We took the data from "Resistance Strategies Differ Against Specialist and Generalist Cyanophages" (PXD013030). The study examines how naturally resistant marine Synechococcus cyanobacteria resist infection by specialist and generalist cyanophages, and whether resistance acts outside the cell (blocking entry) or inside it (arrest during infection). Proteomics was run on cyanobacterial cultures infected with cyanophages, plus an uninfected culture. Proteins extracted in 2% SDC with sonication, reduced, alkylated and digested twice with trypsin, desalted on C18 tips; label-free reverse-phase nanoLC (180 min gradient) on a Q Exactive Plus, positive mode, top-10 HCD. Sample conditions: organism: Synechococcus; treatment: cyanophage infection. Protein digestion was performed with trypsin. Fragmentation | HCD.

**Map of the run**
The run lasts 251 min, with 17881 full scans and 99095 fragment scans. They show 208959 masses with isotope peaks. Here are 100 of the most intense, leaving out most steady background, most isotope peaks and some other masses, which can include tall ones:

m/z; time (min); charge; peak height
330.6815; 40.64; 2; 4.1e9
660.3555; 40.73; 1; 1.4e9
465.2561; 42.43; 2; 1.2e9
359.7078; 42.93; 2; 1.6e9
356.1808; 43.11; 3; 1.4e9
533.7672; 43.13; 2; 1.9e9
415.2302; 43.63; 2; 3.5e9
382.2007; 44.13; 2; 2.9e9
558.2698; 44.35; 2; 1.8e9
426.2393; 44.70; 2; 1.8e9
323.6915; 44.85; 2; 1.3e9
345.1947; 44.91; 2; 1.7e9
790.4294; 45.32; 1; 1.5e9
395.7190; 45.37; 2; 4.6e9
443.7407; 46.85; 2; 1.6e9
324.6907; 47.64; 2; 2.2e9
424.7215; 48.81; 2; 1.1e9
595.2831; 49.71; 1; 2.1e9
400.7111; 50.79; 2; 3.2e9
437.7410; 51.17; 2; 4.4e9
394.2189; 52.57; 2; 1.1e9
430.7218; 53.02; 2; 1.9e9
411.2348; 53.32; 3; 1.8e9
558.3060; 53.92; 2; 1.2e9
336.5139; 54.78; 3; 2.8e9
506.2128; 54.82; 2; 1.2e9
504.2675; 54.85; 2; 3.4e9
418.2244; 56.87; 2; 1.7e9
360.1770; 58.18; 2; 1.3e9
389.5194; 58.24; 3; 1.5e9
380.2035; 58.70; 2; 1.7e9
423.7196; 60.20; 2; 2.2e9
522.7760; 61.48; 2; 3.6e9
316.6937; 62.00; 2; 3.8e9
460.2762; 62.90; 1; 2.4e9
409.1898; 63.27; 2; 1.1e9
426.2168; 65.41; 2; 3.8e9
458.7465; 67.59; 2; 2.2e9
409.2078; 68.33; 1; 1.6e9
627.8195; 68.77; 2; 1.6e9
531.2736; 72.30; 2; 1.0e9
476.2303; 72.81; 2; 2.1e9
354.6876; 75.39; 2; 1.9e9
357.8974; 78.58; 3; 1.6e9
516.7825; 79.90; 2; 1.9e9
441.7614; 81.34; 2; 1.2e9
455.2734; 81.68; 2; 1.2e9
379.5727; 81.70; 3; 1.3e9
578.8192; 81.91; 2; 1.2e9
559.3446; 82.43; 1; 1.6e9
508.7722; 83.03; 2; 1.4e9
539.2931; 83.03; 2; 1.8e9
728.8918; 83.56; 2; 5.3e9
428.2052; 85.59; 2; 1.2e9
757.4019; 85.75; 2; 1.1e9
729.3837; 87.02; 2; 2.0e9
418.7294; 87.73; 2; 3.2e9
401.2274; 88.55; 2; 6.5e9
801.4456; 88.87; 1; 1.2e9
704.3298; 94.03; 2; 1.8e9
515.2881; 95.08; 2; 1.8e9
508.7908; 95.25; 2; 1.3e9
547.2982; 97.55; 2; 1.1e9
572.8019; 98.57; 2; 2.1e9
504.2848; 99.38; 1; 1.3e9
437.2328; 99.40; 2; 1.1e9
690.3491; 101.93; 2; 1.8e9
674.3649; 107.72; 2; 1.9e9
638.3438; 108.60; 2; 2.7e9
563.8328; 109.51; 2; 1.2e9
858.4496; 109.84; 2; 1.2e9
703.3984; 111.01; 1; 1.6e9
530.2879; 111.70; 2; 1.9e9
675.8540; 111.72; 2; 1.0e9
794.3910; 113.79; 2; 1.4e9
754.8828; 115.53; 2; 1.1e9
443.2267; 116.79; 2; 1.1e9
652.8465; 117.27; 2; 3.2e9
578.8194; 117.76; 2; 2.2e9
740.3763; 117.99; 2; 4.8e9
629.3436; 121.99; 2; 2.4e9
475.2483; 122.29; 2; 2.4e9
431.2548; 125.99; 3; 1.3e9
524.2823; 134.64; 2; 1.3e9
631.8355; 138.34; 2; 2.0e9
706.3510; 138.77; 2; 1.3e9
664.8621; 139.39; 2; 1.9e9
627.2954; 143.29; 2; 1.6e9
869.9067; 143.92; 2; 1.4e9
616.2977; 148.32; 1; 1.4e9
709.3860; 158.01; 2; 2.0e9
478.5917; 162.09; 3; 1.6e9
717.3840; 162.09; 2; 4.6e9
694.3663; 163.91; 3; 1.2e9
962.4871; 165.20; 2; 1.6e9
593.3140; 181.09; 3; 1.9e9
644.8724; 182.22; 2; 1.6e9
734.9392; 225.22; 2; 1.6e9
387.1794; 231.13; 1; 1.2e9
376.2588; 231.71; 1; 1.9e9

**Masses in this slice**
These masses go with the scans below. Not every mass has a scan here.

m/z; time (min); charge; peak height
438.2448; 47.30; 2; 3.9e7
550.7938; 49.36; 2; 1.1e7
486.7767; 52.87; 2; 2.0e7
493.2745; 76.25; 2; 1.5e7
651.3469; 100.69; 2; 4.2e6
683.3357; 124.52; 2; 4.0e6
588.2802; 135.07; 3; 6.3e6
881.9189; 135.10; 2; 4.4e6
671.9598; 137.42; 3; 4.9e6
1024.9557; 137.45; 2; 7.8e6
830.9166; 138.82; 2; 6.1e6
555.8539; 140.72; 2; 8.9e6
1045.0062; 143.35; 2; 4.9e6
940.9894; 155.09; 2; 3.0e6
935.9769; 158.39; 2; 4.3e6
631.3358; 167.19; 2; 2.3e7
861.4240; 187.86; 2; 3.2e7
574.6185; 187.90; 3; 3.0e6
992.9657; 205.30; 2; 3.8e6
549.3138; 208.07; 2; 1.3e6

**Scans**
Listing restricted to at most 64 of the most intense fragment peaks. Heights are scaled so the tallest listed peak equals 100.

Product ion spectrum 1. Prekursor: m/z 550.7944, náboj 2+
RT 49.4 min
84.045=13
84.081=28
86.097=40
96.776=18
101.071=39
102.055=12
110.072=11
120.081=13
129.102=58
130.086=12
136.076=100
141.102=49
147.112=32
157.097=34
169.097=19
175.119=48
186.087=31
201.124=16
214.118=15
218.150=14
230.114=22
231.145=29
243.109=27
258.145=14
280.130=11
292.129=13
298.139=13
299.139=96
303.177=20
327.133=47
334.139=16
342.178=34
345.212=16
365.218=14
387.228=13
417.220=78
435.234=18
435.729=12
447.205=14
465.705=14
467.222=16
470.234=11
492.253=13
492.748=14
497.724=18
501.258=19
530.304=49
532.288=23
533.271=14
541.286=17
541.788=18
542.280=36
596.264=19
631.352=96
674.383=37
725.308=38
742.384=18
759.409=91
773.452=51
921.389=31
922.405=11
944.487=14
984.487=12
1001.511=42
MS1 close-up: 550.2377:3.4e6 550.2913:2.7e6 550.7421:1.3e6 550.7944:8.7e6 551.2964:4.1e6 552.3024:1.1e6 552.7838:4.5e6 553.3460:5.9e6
Interpretation: VGGQQTINQR - 99%
Peak annotations: 631.352: y5, 759.409: y6, 417.220: y3, 129.102: a2, 530.304: y4, 175.119: y1, 1001.511: y9, 86.097: immonium L/I, 101.071: immonium Q, 542.280: precursor-NH3^2, 157.097: b2, 342.178: b4, 186.087: internal GQ, 243.109: internal NQ, 230.114: internal QT, 303.177: y2, 501.258: y9^2, 435.234: y7-H2O^2, 541.788: precursor-H2O^2, 742.384: y6-NH3, 214.118: b3, 492.748: y9-NH3^2, 944.487: y8, 84.045: immonium Q-NH3, 492.253: y9-H2O^2, 984.487: y9-NH3, 435.729: y7-NH3^2, 470.234: b5

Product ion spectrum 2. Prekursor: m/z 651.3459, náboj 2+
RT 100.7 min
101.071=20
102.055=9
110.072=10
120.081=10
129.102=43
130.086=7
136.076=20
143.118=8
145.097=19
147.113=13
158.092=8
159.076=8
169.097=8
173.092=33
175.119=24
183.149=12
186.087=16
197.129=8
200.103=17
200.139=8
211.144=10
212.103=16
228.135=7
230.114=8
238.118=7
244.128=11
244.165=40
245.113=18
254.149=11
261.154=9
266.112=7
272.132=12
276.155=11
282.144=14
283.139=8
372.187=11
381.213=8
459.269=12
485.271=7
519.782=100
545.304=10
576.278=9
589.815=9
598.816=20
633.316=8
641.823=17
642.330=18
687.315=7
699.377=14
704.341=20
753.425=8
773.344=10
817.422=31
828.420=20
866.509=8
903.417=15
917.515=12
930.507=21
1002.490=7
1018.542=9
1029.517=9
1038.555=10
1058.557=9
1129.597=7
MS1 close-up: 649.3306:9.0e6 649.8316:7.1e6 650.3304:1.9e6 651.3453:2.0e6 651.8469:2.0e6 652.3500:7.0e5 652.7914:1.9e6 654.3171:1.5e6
Interpretation: TAAQLLQM(+15.99)GQPK - 99%
Peak annotations: 129.102: y1-H2O, 244.165: y2, 173.092: b2, 817.422: y7, 930.507: y8, 101.071: immonium Q, 704.341: y6, 145.097: a2, 147.113: y1, 244.128: b3, 372.187: b4, 1058.557: y9, 576.278: y5, 283.139: internal GQP, 866.509: y8-CH4SO, 753.425: y7-CH4SO, 687.315: y6-NH3, 130.086: y1-NH3, 485.271: b5, 1129.597: y10

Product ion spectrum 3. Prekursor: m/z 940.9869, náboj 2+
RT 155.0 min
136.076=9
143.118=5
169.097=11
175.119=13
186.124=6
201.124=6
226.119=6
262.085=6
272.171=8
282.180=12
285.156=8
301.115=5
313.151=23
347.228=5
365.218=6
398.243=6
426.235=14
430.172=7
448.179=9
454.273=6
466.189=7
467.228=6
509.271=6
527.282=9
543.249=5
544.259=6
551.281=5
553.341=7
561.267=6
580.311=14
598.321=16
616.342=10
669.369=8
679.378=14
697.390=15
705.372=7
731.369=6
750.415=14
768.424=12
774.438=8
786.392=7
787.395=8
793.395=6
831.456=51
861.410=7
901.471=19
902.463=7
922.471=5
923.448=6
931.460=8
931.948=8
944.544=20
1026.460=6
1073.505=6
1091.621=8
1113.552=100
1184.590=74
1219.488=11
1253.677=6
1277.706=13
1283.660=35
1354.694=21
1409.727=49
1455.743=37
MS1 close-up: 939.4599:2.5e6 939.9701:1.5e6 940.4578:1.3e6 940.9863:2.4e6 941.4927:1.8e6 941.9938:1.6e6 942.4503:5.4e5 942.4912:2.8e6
Interpretation: GSPAITAVAPDGIDAEQLR - 99%
Peak annotations: 1113.552: y10, 1184.590: y11, 1455.743: y14, 1283.660: y12, 313.151: b4, 1354.694: y13, 901.471: y8, 598.321: b7, 697.390: b8, 580.311: b7-H2O, 679.378: b8-H2O, 426.235: b5, 750.415: b9-H2O, 175.119: y1, 768.424: b9, 282.180: internal PAI, 169.097: internal PA, 616.342: y5, 527.282: b6, 285.156: a4, 731.369: y6, 509.271: b6-H2O

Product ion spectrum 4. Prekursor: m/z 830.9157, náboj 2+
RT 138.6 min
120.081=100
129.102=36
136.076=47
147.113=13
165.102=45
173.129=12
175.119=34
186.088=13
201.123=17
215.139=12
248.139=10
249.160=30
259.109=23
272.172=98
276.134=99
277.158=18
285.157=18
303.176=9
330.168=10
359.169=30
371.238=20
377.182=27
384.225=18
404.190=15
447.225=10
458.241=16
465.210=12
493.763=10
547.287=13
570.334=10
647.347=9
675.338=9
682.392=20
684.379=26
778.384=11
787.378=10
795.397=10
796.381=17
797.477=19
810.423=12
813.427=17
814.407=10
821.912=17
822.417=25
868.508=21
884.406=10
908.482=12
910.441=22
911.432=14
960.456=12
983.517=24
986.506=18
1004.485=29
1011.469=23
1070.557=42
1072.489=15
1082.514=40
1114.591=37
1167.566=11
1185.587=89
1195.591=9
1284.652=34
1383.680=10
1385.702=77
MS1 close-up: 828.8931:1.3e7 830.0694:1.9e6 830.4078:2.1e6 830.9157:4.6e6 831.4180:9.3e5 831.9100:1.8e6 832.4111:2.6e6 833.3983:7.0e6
Interpretation: FQTVDSDALNQAVPR - 99%
Peak annotations: 120.081: immonium F, 276.134: b2, 272.172: y2, 1185.587: y11, 1385.702: y13, 1070.557: y10, 175.119: y1, 1284.652: y12, 359.169: b3-H2O, 377.182: b3, 684.379: y6, 822.417: precursor-H2O^2 M+1, 983.517: y9, 259.109: b2-NH3, 868.508: y8, 371.238: y3, 201.123: internal TV, 821.912: precursor-H2O^2, 458.241: b4-H2O, 173.129: internal TV-CO, 1167.566: y11-H2O, 570.334: y5, 248.139: a2

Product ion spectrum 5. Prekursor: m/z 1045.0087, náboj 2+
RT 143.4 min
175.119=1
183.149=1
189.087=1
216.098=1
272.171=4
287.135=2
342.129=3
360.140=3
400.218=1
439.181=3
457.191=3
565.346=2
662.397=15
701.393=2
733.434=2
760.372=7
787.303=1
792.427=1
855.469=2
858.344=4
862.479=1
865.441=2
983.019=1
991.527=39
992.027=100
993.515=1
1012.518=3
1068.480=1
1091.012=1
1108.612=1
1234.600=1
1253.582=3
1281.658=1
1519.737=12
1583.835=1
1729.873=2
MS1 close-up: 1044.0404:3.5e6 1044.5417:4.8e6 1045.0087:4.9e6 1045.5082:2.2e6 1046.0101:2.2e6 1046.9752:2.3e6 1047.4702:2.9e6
Interpretation: (+42.01)-TDTPLPSTDEQEAPPPVPR - 99%
Peak annotations: 662.397: y6, 1519.737: y14, 760.372: y14^2, 272.171: y2, 439.181: b4-H2O, 457.191: b4, 360.140: b3, 342.129: b3-H2O, 865.441: y16^2, 733.434: y7, 565.346: y5, 1729.873: y16, 175.119: y1, 1234.600: y11, 862.479: y8

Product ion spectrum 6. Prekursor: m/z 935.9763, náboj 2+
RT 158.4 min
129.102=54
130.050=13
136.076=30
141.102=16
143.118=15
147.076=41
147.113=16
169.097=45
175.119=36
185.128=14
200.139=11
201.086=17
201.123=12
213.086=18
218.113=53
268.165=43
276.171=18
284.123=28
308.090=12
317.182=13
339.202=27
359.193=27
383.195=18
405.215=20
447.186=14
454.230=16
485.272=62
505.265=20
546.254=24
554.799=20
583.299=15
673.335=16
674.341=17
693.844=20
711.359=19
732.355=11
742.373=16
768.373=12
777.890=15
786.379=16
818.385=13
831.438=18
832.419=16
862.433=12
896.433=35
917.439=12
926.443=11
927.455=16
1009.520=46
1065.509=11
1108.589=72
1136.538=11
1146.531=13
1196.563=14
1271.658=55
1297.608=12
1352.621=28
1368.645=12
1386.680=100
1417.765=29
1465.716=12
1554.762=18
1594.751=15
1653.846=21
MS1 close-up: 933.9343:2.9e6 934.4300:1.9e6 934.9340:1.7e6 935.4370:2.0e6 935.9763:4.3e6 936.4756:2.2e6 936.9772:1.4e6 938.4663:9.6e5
Interpretation: ALGGHFQGQLVYDPAVAQ - 99%
Peak annotations: 1386.680: b13, 1108.589: b11, 485.272: y5, 1271.658: b12, 218.113: y2, 1009.520: b10, 169.097: internal PA, 268.165: internal PAV, 147.076: y1, 896.433: b9, 136.076: immonium Y, 284.123: internal DPA, 339.202: internal PAVA, 1653.846: b16, 693.844: b13^2, 505.265: b10^2, 554.799: b11^2, 711.359: b7, 1554.762: b15, 213.086: internal DP, 383.195: internal DPAV, 201.086: y2-NH3, 927.455: precursor-NH3^2, 141.102: internal PA-CO, 742.373: b14^2, 777.890: b15^2, 583.299: b6, 185.128: b2, 447.186: internal YDPA, 130.050: y1-NH3, 317.182: y3, 862.433: y8, 1465.716: b14-H2O, 768.373: b8

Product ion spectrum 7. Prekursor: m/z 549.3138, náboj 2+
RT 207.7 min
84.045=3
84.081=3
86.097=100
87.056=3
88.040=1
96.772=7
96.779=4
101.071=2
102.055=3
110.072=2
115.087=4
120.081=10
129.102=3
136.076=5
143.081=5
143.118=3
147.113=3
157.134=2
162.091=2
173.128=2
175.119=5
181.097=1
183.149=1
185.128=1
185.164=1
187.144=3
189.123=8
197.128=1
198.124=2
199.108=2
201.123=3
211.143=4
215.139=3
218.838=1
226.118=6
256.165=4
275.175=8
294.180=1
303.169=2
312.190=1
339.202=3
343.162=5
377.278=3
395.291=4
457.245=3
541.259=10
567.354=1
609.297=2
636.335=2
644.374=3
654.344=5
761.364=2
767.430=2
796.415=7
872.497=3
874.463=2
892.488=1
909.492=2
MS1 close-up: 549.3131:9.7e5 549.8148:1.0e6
Interpretation: AALPTINDLIG - 50%
Peak annotations: 86.097: immonium L/I, 541.259: internal PTIND, 189.123: y2, 796.415: b8, 343.162: internal IND, 143.081: b2, 654.344: internal PTINDL, 115.087: a2, 211.143: internal LP, 256.165: b3, 644.374: y6, 187.144: internal TI-CO, 87.056: immonium N, 215.139: internal TI, 909.492: b9, 157.134: internal AL-CO, 199.108: internal PT, 183.149: internal LP-CO, 312.190: internal LPT, 185.128: internal AL, 197.128: internal TI-H2O, 892.488: b9-NH3, 181.097: internal PT-H2O, 294.180: internal LPT-H2O, 88.040: immonium D, 567.354: b6

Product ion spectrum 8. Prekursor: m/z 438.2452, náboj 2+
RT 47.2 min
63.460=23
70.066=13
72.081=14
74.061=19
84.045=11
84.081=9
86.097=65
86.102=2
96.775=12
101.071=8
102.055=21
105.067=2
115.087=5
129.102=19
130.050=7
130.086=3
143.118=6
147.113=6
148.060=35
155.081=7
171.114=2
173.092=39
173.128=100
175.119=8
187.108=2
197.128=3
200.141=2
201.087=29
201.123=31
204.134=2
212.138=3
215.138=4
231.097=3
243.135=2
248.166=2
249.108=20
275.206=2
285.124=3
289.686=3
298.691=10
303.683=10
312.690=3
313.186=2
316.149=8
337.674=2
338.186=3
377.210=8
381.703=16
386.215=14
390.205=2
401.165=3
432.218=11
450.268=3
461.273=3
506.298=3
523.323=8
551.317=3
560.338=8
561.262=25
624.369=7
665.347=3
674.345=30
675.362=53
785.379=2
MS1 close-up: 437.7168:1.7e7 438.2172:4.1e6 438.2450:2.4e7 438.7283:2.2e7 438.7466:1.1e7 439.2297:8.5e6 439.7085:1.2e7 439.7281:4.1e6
Interpretation: SLDVDAKK - 95%
Peak annotations: 173.128: a2, 86.097: immonium L/I, 675.362: y6, 201.123: b2, 129.102: y1-H2O, 386.215: y7-NH3^2, 72.081: immonium V, 84.081: immonium K-NH3, 316.149: b3, 560.338: y5, 147.113: y1, 461.273: y4, 401.165: internal DVDA, 338.186: y6^2, 130.086: y1-NH3, 275.206: y2

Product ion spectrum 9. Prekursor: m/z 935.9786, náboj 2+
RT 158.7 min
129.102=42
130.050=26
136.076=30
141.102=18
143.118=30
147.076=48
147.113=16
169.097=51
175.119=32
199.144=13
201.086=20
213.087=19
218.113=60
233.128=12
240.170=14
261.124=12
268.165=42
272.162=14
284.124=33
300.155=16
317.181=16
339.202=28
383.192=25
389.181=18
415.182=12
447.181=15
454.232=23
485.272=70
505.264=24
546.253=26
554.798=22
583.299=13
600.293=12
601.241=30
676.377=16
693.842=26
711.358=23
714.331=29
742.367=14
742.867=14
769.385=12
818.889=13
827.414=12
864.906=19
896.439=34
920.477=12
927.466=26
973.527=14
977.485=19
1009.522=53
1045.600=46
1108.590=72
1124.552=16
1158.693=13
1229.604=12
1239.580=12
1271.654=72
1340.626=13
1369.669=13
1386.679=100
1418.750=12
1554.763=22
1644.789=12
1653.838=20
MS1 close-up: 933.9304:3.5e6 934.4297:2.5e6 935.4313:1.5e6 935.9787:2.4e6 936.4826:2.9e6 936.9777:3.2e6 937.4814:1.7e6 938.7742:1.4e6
The same precursor as scan 6 and at about the same time. Shared peaks include scan 6's b13^2, b14^2, b15, b16, y1, y2, y3 and y5.
Interpretation: ALGGHFQGQLVYDPAVAQ - 99%
Peak annotations: 1386.679: b13, 1271.654: b12, 1108.590: b11, 485.272: y5, 218.113: y2, 1009.522: b10, 169.097: internal PA, 147.076: y1, 268.165: internal PAV, 896.439: b9, 284.124: internal DPA, 136.076: immonium Y, 339.202: internal PAVA, 927.466: precursor-NH3^2, 693.842: b13^2, 130.050: y1-NH3, 383.192: internal DPAV, 505.264: b10^2, 711.358: b7, 554.798: b11^2, 1554.763: b15, 201.086: y2-NH3, 1653.838: b16, 213.087: internal DP, 141.102: internal PA-CO, 300.155: y3-NH3, 317.181: y3, 742.867: b14^2 M+1, 742.367: b14^2, 583.299: b6, 600.293: y6

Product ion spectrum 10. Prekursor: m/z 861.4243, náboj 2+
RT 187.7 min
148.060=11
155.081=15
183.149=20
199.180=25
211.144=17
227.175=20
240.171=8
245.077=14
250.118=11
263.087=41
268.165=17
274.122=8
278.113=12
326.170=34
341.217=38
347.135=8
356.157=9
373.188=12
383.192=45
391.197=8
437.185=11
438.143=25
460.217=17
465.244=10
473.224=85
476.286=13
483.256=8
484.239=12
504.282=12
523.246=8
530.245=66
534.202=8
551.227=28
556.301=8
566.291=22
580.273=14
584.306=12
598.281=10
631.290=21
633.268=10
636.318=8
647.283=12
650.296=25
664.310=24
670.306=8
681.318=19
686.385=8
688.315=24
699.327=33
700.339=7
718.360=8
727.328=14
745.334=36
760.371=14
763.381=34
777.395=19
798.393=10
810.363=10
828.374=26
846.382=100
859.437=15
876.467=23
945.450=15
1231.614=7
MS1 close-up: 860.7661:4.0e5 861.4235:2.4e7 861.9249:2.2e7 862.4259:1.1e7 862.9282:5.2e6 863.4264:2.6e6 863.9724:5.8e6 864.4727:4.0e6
Interpretation: LINYC(+57.02)LVTGGTGPLDE - 99%
Peak annotations: 846.382: y9, 473.224: y4, 530.245: y5, 383.192: internal GPLD, 263.087: y2, 341.217: b3, 745.334: y8, 326.170: internal PLD, 551.227: internal INYC(+57.02), 828.374: y9-H2O, 438.143: internal NYC(+57.02), 199.180: a2, 664.310: b5, 688.315: y7, 876.467: b7, 631.290: y6, 227.175: b2, 183.149: internal PL-CO, 777.395: b6, 268.165: internal GPL, 211.144: internal PL, 859.437: b7-NH3, 945.450: y10, 155.081: internal GP, 727.328: y8-H2O, 245.077: y2-H2O, 760.371: b6-NH3, 476.286: a4, 504.282: b4, 278.113: internal NY, 373.188: internal C(+57.02)LV, 647.283: b5-NH3, 250.118: internal NY-CO, 437.185: internal YC(+57.02)L, 148.060: y1, 670.306: y7-H2O, 274.122: internal C(+57.02)L, 636.318: a5, 391.197: internal INY, 1231.614: b12-H2O

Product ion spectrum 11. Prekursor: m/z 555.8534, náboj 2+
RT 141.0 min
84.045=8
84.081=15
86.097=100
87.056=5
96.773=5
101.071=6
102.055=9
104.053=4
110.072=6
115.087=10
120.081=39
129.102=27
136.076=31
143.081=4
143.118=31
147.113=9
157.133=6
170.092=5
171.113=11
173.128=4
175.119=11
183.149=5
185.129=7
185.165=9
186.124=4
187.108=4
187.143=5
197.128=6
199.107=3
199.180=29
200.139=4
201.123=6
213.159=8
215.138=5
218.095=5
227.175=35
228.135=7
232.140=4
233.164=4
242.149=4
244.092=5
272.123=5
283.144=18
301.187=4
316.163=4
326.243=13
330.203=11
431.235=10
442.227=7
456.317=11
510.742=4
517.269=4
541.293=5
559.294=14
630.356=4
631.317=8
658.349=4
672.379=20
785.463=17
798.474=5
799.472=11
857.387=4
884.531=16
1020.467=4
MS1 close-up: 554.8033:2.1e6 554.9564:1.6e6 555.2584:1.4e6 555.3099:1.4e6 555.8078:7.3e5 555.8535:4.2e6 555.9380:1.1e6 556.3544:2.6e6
Interpretation: ILVLLQGQAR - 99%
Peak annotations: 86.097: immonium L/I, 227.175: b2, 199.180: a2, 672.379: y6, 785.463: y7, 884.531: y8, 559.294: y5, 326.243: b3, 175.119: y1, 431.235: y4, 84.045: immonium Q-NH3, 101.071: immonium Q

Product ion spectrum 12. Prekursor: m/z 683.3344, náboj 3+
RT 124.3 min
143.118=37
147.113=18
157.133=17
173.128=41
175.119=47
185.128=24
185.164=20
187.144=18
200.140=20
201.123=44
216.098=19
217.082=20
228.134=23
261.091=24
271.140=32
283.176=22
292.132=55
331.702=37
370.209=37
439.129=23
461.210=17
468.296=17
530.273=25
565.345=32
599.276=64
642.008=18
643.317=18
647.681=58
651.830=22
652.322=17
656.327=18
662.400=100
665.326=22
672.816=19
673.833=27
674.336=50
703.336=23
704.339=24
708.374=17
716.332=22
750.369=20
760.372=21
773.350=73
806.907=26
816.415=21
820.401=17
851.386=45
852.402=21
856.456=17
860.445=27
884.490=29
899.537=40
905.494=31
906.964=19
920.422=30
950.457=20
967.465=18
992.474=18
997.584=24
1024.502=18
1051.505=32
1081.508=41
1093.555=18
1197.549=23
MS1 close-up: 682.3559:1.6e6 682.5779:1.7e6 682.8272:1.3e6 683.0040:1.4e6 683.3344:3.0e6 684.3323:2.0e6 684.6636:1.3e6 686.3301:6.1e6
Interpretation: TDTPLPSTDEQEAPPPVPR selected as M+1 - 75%
Peak annotations: 662.400: y6, 175.119: y1, 331.702: y6^2, 565.345: y5, 703.336: y13-NH3^2, 283.176: y5^2, 760.372: y14^2, 217.082: b2, 906.964: y17-H2O^2, 468.296: y4

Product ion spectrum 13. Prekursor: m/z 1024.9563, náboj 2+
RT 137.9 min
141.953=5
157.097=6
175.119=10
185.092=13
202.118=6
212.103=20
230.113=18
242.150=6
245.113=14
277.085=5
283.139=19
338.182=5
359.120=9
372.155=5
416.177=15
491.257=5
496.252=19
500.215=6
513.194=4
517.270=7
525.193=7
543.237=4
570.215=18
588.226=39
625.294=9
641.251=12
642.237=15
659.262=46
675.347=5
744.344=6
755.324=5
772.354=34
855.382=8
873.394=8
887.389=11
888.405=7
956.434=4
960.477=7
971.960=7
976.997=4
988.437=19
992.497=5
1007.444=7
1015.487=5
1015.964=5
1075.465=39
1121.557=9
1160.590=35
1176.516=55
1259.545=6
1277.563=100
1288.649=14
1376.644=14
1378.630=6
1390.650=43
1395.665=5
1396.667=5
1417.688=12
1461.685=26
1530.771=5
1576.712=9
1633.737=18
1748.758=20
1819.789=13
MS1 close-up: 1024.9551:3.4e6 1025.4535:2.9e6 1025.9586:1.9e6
Interpretation: (+57.02)-ATADGDALTTSTDFEGTYR - 55%
Peak annotations: 1176.516: y10, 659.262: b7, 1390.650: y12, 1075.465: y9, 588.226: b6, 1461.685: y13, 1748.758: y16, 212.103: b2-H2O, 496.252: y4, 988.437: y8, 283.139: b3-H2O, 1633.737: y15, 570.215: b6-H2O, 230.113: b2, 416.177: b4, 1819.789: y17, 641.251: b7-H2O, 887.389: y7, 175.119: y1, 1576.712: y14, 625.294: y5, 359.120: internal ADGD, 855.382: b9-H2O, 873.394: b9, 202.118: a2, 1259.545: b13-H2O, 338.182: y2, 956.434: b10-H2O

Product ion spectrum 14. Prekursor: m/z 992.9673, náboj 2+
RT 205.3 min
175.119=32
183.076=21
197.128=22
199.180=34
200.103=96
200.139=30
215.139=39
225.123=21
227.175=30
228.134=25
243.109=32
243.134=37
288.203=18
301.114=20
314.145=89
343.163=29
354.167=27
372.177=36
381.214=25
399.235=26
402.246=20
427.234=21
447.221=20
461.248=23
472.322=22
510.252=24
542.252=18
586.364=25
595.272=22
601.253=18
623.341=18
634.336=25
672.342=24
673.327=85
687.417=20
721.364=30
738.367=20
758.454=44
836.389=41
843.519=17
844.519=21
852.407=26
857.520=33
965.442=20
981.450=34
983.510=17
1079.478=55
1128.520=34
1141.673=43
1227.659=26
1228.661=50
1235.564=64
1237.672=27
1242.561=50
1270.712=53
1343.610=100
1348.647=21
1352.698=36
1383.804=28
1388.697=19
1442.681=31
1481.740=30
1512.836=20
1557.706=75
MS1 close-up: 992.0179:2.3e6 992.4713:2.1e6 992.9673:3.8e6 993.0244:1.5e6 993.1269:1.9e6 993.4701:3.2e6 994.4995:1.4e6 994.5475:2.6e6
Interpretation: AQNIDVTNFENDLESFK selected as M+1 - 99%
Peak annotations: 1343.610: y11, 200.103: b2, 314.145: b3, 1557.706: y13, 1242.561: y10, 1128.520: y9, 981.450: y8, 1442.681: y12, 343.163: internal NID, 399.235: a4, 852.407: y7, 381.214: y3, 510.252: y4, 427.234: b4, 183.076: b2-NH3, 738.367: y6, 623.341: y5, 542.252: b5

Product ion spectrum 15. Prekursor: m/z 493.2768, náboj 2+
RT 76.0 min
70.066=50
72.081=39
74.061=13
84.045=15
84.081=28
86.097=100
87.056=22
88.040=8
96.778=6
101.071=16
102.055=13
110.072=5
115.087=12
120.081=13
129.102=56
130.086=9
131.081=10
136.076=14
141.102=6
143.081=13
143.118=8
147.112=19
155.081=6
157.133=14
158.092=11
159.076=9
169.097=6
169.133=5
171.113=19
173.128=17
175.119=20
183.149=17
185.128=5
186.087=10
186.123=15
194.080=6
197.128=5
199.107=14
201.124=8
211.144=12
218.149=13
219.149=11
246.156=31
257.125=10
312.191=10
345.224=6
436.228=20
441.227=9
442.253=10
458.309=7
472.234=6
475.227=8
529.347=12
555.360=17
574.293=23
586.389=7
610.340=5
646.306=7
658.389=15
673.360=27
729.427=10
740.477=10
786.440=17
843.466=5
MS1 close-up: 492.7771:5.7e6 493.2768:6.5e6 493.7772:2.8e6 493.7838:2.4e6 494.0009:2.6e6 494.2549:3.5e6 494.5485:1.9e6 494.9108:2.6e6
Interpretation: AANAEAIVAR - 99%
Peak annotations: 86.097: immonium L/I, 72.081: immonium V, 246.156: y2, 87.056: immonium N, 175.119: y1, 658.389: y6, 84.045: immonium E-H2O, 102.055: immonium E, 143.081: b2, 115.087: a2, 529.347: y5, 158.092: y1-NH3, 257.125: b3, 729.427: y7, 458.309: y4, 345.224: y3, 843.466: y8

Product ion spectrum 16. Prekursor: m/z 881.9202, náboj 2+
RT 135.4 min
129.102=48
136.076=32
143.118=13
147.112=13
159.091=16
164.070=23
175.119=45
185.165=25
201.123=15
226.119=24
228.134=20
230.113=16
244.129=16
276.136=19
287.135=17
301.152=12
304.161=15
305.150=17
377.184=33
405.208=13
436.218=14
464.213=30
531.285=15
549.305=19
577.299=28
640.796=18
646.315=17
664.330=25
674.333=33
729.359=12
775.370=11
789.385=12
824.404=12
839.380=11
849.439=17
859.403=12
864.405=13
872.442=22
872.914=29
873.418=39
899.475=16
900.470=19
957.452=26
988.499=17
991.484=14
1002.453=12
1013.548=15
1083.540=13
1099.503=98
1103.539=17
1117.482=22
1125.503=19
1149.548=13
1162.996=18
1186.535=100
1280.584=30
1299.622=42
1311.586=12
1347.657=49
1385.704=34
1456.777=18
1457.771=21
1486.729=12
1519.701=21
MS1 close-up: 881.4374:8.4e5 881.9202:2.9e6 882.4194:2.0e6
Interpretation: DKGYISPYFATDTER - 99%
Peak annotations: 1186.535: y10, 1099.503: y9, 175.119: y1, 1299.622: y11, 873.418: precursor-H2O^2 M+1, 136.076: immonium Y, 464.213: b4, 872.914: precursor-H2O^2, 577.299: b5, 664.330: b6, 226.119: b2-H2O, 1519.701: y13, 549.305: a5, 646.315: b6-H2O, 287.135: y2-NH3, 244.129: b2, 201.123: internal IS, 304.161: y2, 436.218: a4, 405.208: y3, 301.152: b3, 1002.453: y8, 824.404: y14^2, 839.380: y7

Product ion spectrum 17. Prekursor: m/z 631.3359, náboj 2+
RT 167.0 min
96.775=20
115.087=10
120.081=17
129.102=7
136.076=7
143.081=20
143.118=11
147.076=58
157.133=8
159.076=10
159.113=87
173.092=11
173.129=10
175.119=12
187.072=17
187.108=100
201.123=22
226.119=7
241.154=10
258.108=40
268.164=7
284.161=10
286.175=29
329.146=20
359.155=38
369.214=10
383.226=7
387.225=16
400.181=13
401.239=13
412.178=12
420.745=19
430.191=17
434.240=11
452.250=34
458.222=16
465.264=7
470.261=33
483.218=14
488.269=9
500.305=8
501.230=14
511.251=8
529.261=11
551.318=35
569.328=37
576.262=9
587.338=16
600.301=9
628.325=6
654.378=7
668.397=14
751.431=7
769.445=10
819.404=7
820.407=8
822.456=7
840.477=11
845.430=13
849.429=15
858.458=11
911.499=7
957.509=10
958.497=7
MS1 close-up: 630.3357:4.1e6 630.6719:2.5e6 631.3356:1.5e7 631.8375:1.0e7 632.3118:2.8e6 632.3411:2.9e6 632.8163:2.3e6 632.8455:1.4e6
Interpretation: IATTLSENEKR - 30%
Peak annotations: 569.328: b6-H2O, 286.175: b3, 387.225: b4, 587.338: b6, 175.119: y1, 369.214: b4-H2O, 157.133: a2, 500.305: b5, 268.164: b3-H2O, 958.497: y8-H2O

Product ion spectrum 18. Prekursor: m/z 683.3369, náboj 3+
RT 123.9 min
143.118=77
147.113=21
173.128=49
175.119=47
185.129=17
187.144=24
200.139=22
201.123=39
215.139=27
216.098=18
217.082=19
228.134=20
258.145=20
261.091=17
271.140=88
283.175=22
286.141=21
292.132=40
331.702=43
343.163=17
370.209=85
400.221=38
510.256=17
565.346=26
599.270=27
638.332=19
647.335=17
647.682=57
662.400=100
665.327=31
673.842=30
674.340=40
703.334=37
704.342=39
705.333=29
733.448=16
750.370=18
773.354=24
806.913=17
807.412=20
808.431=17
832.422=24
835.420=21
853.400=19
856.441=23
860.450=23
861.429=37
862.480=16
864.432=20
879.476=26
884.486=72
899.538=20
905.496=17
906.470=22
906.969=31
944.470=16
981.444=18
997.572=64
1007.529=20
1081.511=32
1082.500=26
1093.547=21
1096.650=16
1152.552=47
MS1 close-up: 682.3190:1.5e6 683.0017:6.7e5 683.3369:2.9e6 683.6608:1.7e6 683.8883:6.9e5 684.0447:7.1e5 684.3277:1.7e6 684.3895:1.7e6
Interpretation: TDTPLPSTDEQEAPPPVPR selected as M+1 - 90%
Peak annotations: 662.400: y6, 175.119: y1, 331.702: y6^2, 703.334: y13-NH3^2, 906.969: y17-H2O^2, 565.346: y5, 856.441: y16-H2O^2, 283.175: y5^2, 286.141: internal PST, 217.082: b2, 510.256: b5-H2O, 862.480: y8

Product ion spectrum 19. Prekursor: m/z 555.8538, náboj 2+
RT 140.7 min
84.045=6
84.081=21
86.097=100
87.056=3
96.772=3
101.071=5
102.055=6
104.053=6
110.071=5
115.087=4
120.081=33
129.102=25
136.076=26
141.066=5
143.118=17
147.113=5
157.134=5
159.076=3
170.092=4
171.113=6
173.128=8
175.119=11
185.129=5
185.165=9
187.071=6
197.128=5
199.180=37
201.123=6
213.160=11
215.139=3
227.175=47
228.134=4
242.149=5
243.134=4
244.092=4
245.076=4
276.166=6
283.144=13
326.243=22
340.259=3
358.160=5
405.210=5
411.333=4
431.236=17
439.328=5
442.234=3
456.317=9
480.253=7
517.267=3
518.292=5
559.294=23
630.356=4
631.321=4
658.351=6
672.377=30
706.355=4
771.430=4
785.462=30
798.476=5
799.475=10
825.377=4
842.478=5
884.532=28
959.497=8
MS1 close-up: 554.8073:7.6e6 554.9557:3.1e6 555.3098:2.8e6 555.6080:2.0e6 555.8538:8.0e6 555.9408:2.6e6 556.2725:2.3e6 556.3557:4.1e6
Same precursor as scan 11 and at about the same time. The peaks in common include that scan's b2, b3, y1, y4, y5, y6, y7 and y8.
Interpretation: ILVLLQGQAR - 99%
Peak annotations: 86.097: immonium L/I, 227.175: b2, 199.180: a2, 672.377: y6, 785.462: y7, 884.532: y8, 559.294: y5, 326.243: b3, 431.236: y4, 213.160: internal LV, 175.119: y1, 185.165: internal LV-CO, 84.045: immonium Q-NH3, 439.328: b4, 242.149: internal LQ, 101.071: immonium Q, 411.333: a4

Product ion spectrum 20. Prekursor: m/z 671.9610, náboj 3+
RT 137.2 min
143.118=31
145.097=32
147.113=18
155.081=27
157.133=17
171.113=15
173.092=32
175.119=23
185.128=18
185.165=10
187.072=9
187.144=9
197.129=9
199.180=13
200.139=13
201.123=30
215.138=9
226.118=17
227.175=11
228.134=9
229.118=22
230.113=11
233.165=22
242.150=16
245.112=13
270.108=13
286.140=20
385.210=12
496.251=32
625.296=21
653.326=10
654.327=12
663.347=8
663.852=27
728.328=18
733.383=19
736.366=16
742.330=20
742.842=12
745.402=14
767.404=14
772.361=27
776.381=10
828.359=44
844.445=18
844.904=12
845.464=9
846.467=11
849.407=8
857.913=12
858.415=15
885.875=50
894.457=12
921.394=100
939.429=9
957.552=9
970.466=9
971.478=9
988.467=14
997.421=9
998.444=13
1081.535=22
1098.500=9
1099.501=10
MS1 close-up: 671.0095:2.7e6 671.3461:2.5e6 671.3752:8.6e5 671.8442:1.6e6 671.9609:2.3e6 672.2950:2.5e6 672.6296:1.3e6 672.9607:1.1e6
Interpretation: ATADGDALTTSTDFEGTYR plus a sodium ion in place of a proton (+21.982 Da), site not determined - 40%
Peak annotations: 921.394: y17^2, 885.875: y16^2, 828.359: y15^2, 173.092: b2, 145.097: a2, 496.251: y4, 772.361: y6, 155.081: b2-H2O, 175.119: y1, 625.296: y5, 742.330: y13^2, 226.118: b3-H2O

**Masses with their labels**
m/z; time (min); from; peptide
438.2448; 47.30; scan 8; SLDVDAKK
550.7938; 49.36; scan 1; VGGQQTINQR
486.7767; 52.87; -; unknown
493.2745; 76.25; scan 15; AANAEAIVAR
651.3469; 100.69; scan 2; TAAQLLQM(+15.99)GQPK
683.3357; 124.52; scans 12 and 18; TDTPLPSTDEQEAPPPVPR selected as M+1
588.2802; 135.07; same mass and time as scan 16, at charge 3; DKGYISPYFATDTER
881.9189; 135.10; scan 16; DKGYISPYFATDTER
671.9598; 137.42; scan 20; ATADGDALTTSTDFEGTYR, carrying a sodium ion in place of a proton (+21.982 Da) at an undetermined site (only a guess)
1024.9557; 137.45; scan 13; (+57.02)-ATADGDALTTSTDFEGTYR (uncertain)
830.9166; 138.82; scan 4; FQTVDSDALNQAVPR
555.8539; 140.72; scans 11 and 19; ILVLLQGQAR
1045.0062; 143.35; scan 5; (+42.01)-TDTPLPSTDEQEAPPPVPR
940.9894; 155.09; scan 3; GSPAITAVAPDGIDAEQLR
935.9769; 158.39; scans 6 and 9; ALGGHFQGQLVYDPAVAQ
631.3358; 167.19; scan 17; IATTLSENEKR (only a guess)
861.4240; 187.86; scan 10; LINYC(+57.02)LVTGGTGPLDE
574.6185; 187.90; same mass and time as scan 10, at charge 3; LINYC(+57.02)LVTGGTGPLDE
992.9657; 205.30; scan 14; AQNIDVTNFENDLESFK selected as M+1
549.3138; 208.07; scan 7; AALPTINDLIG (uncertain)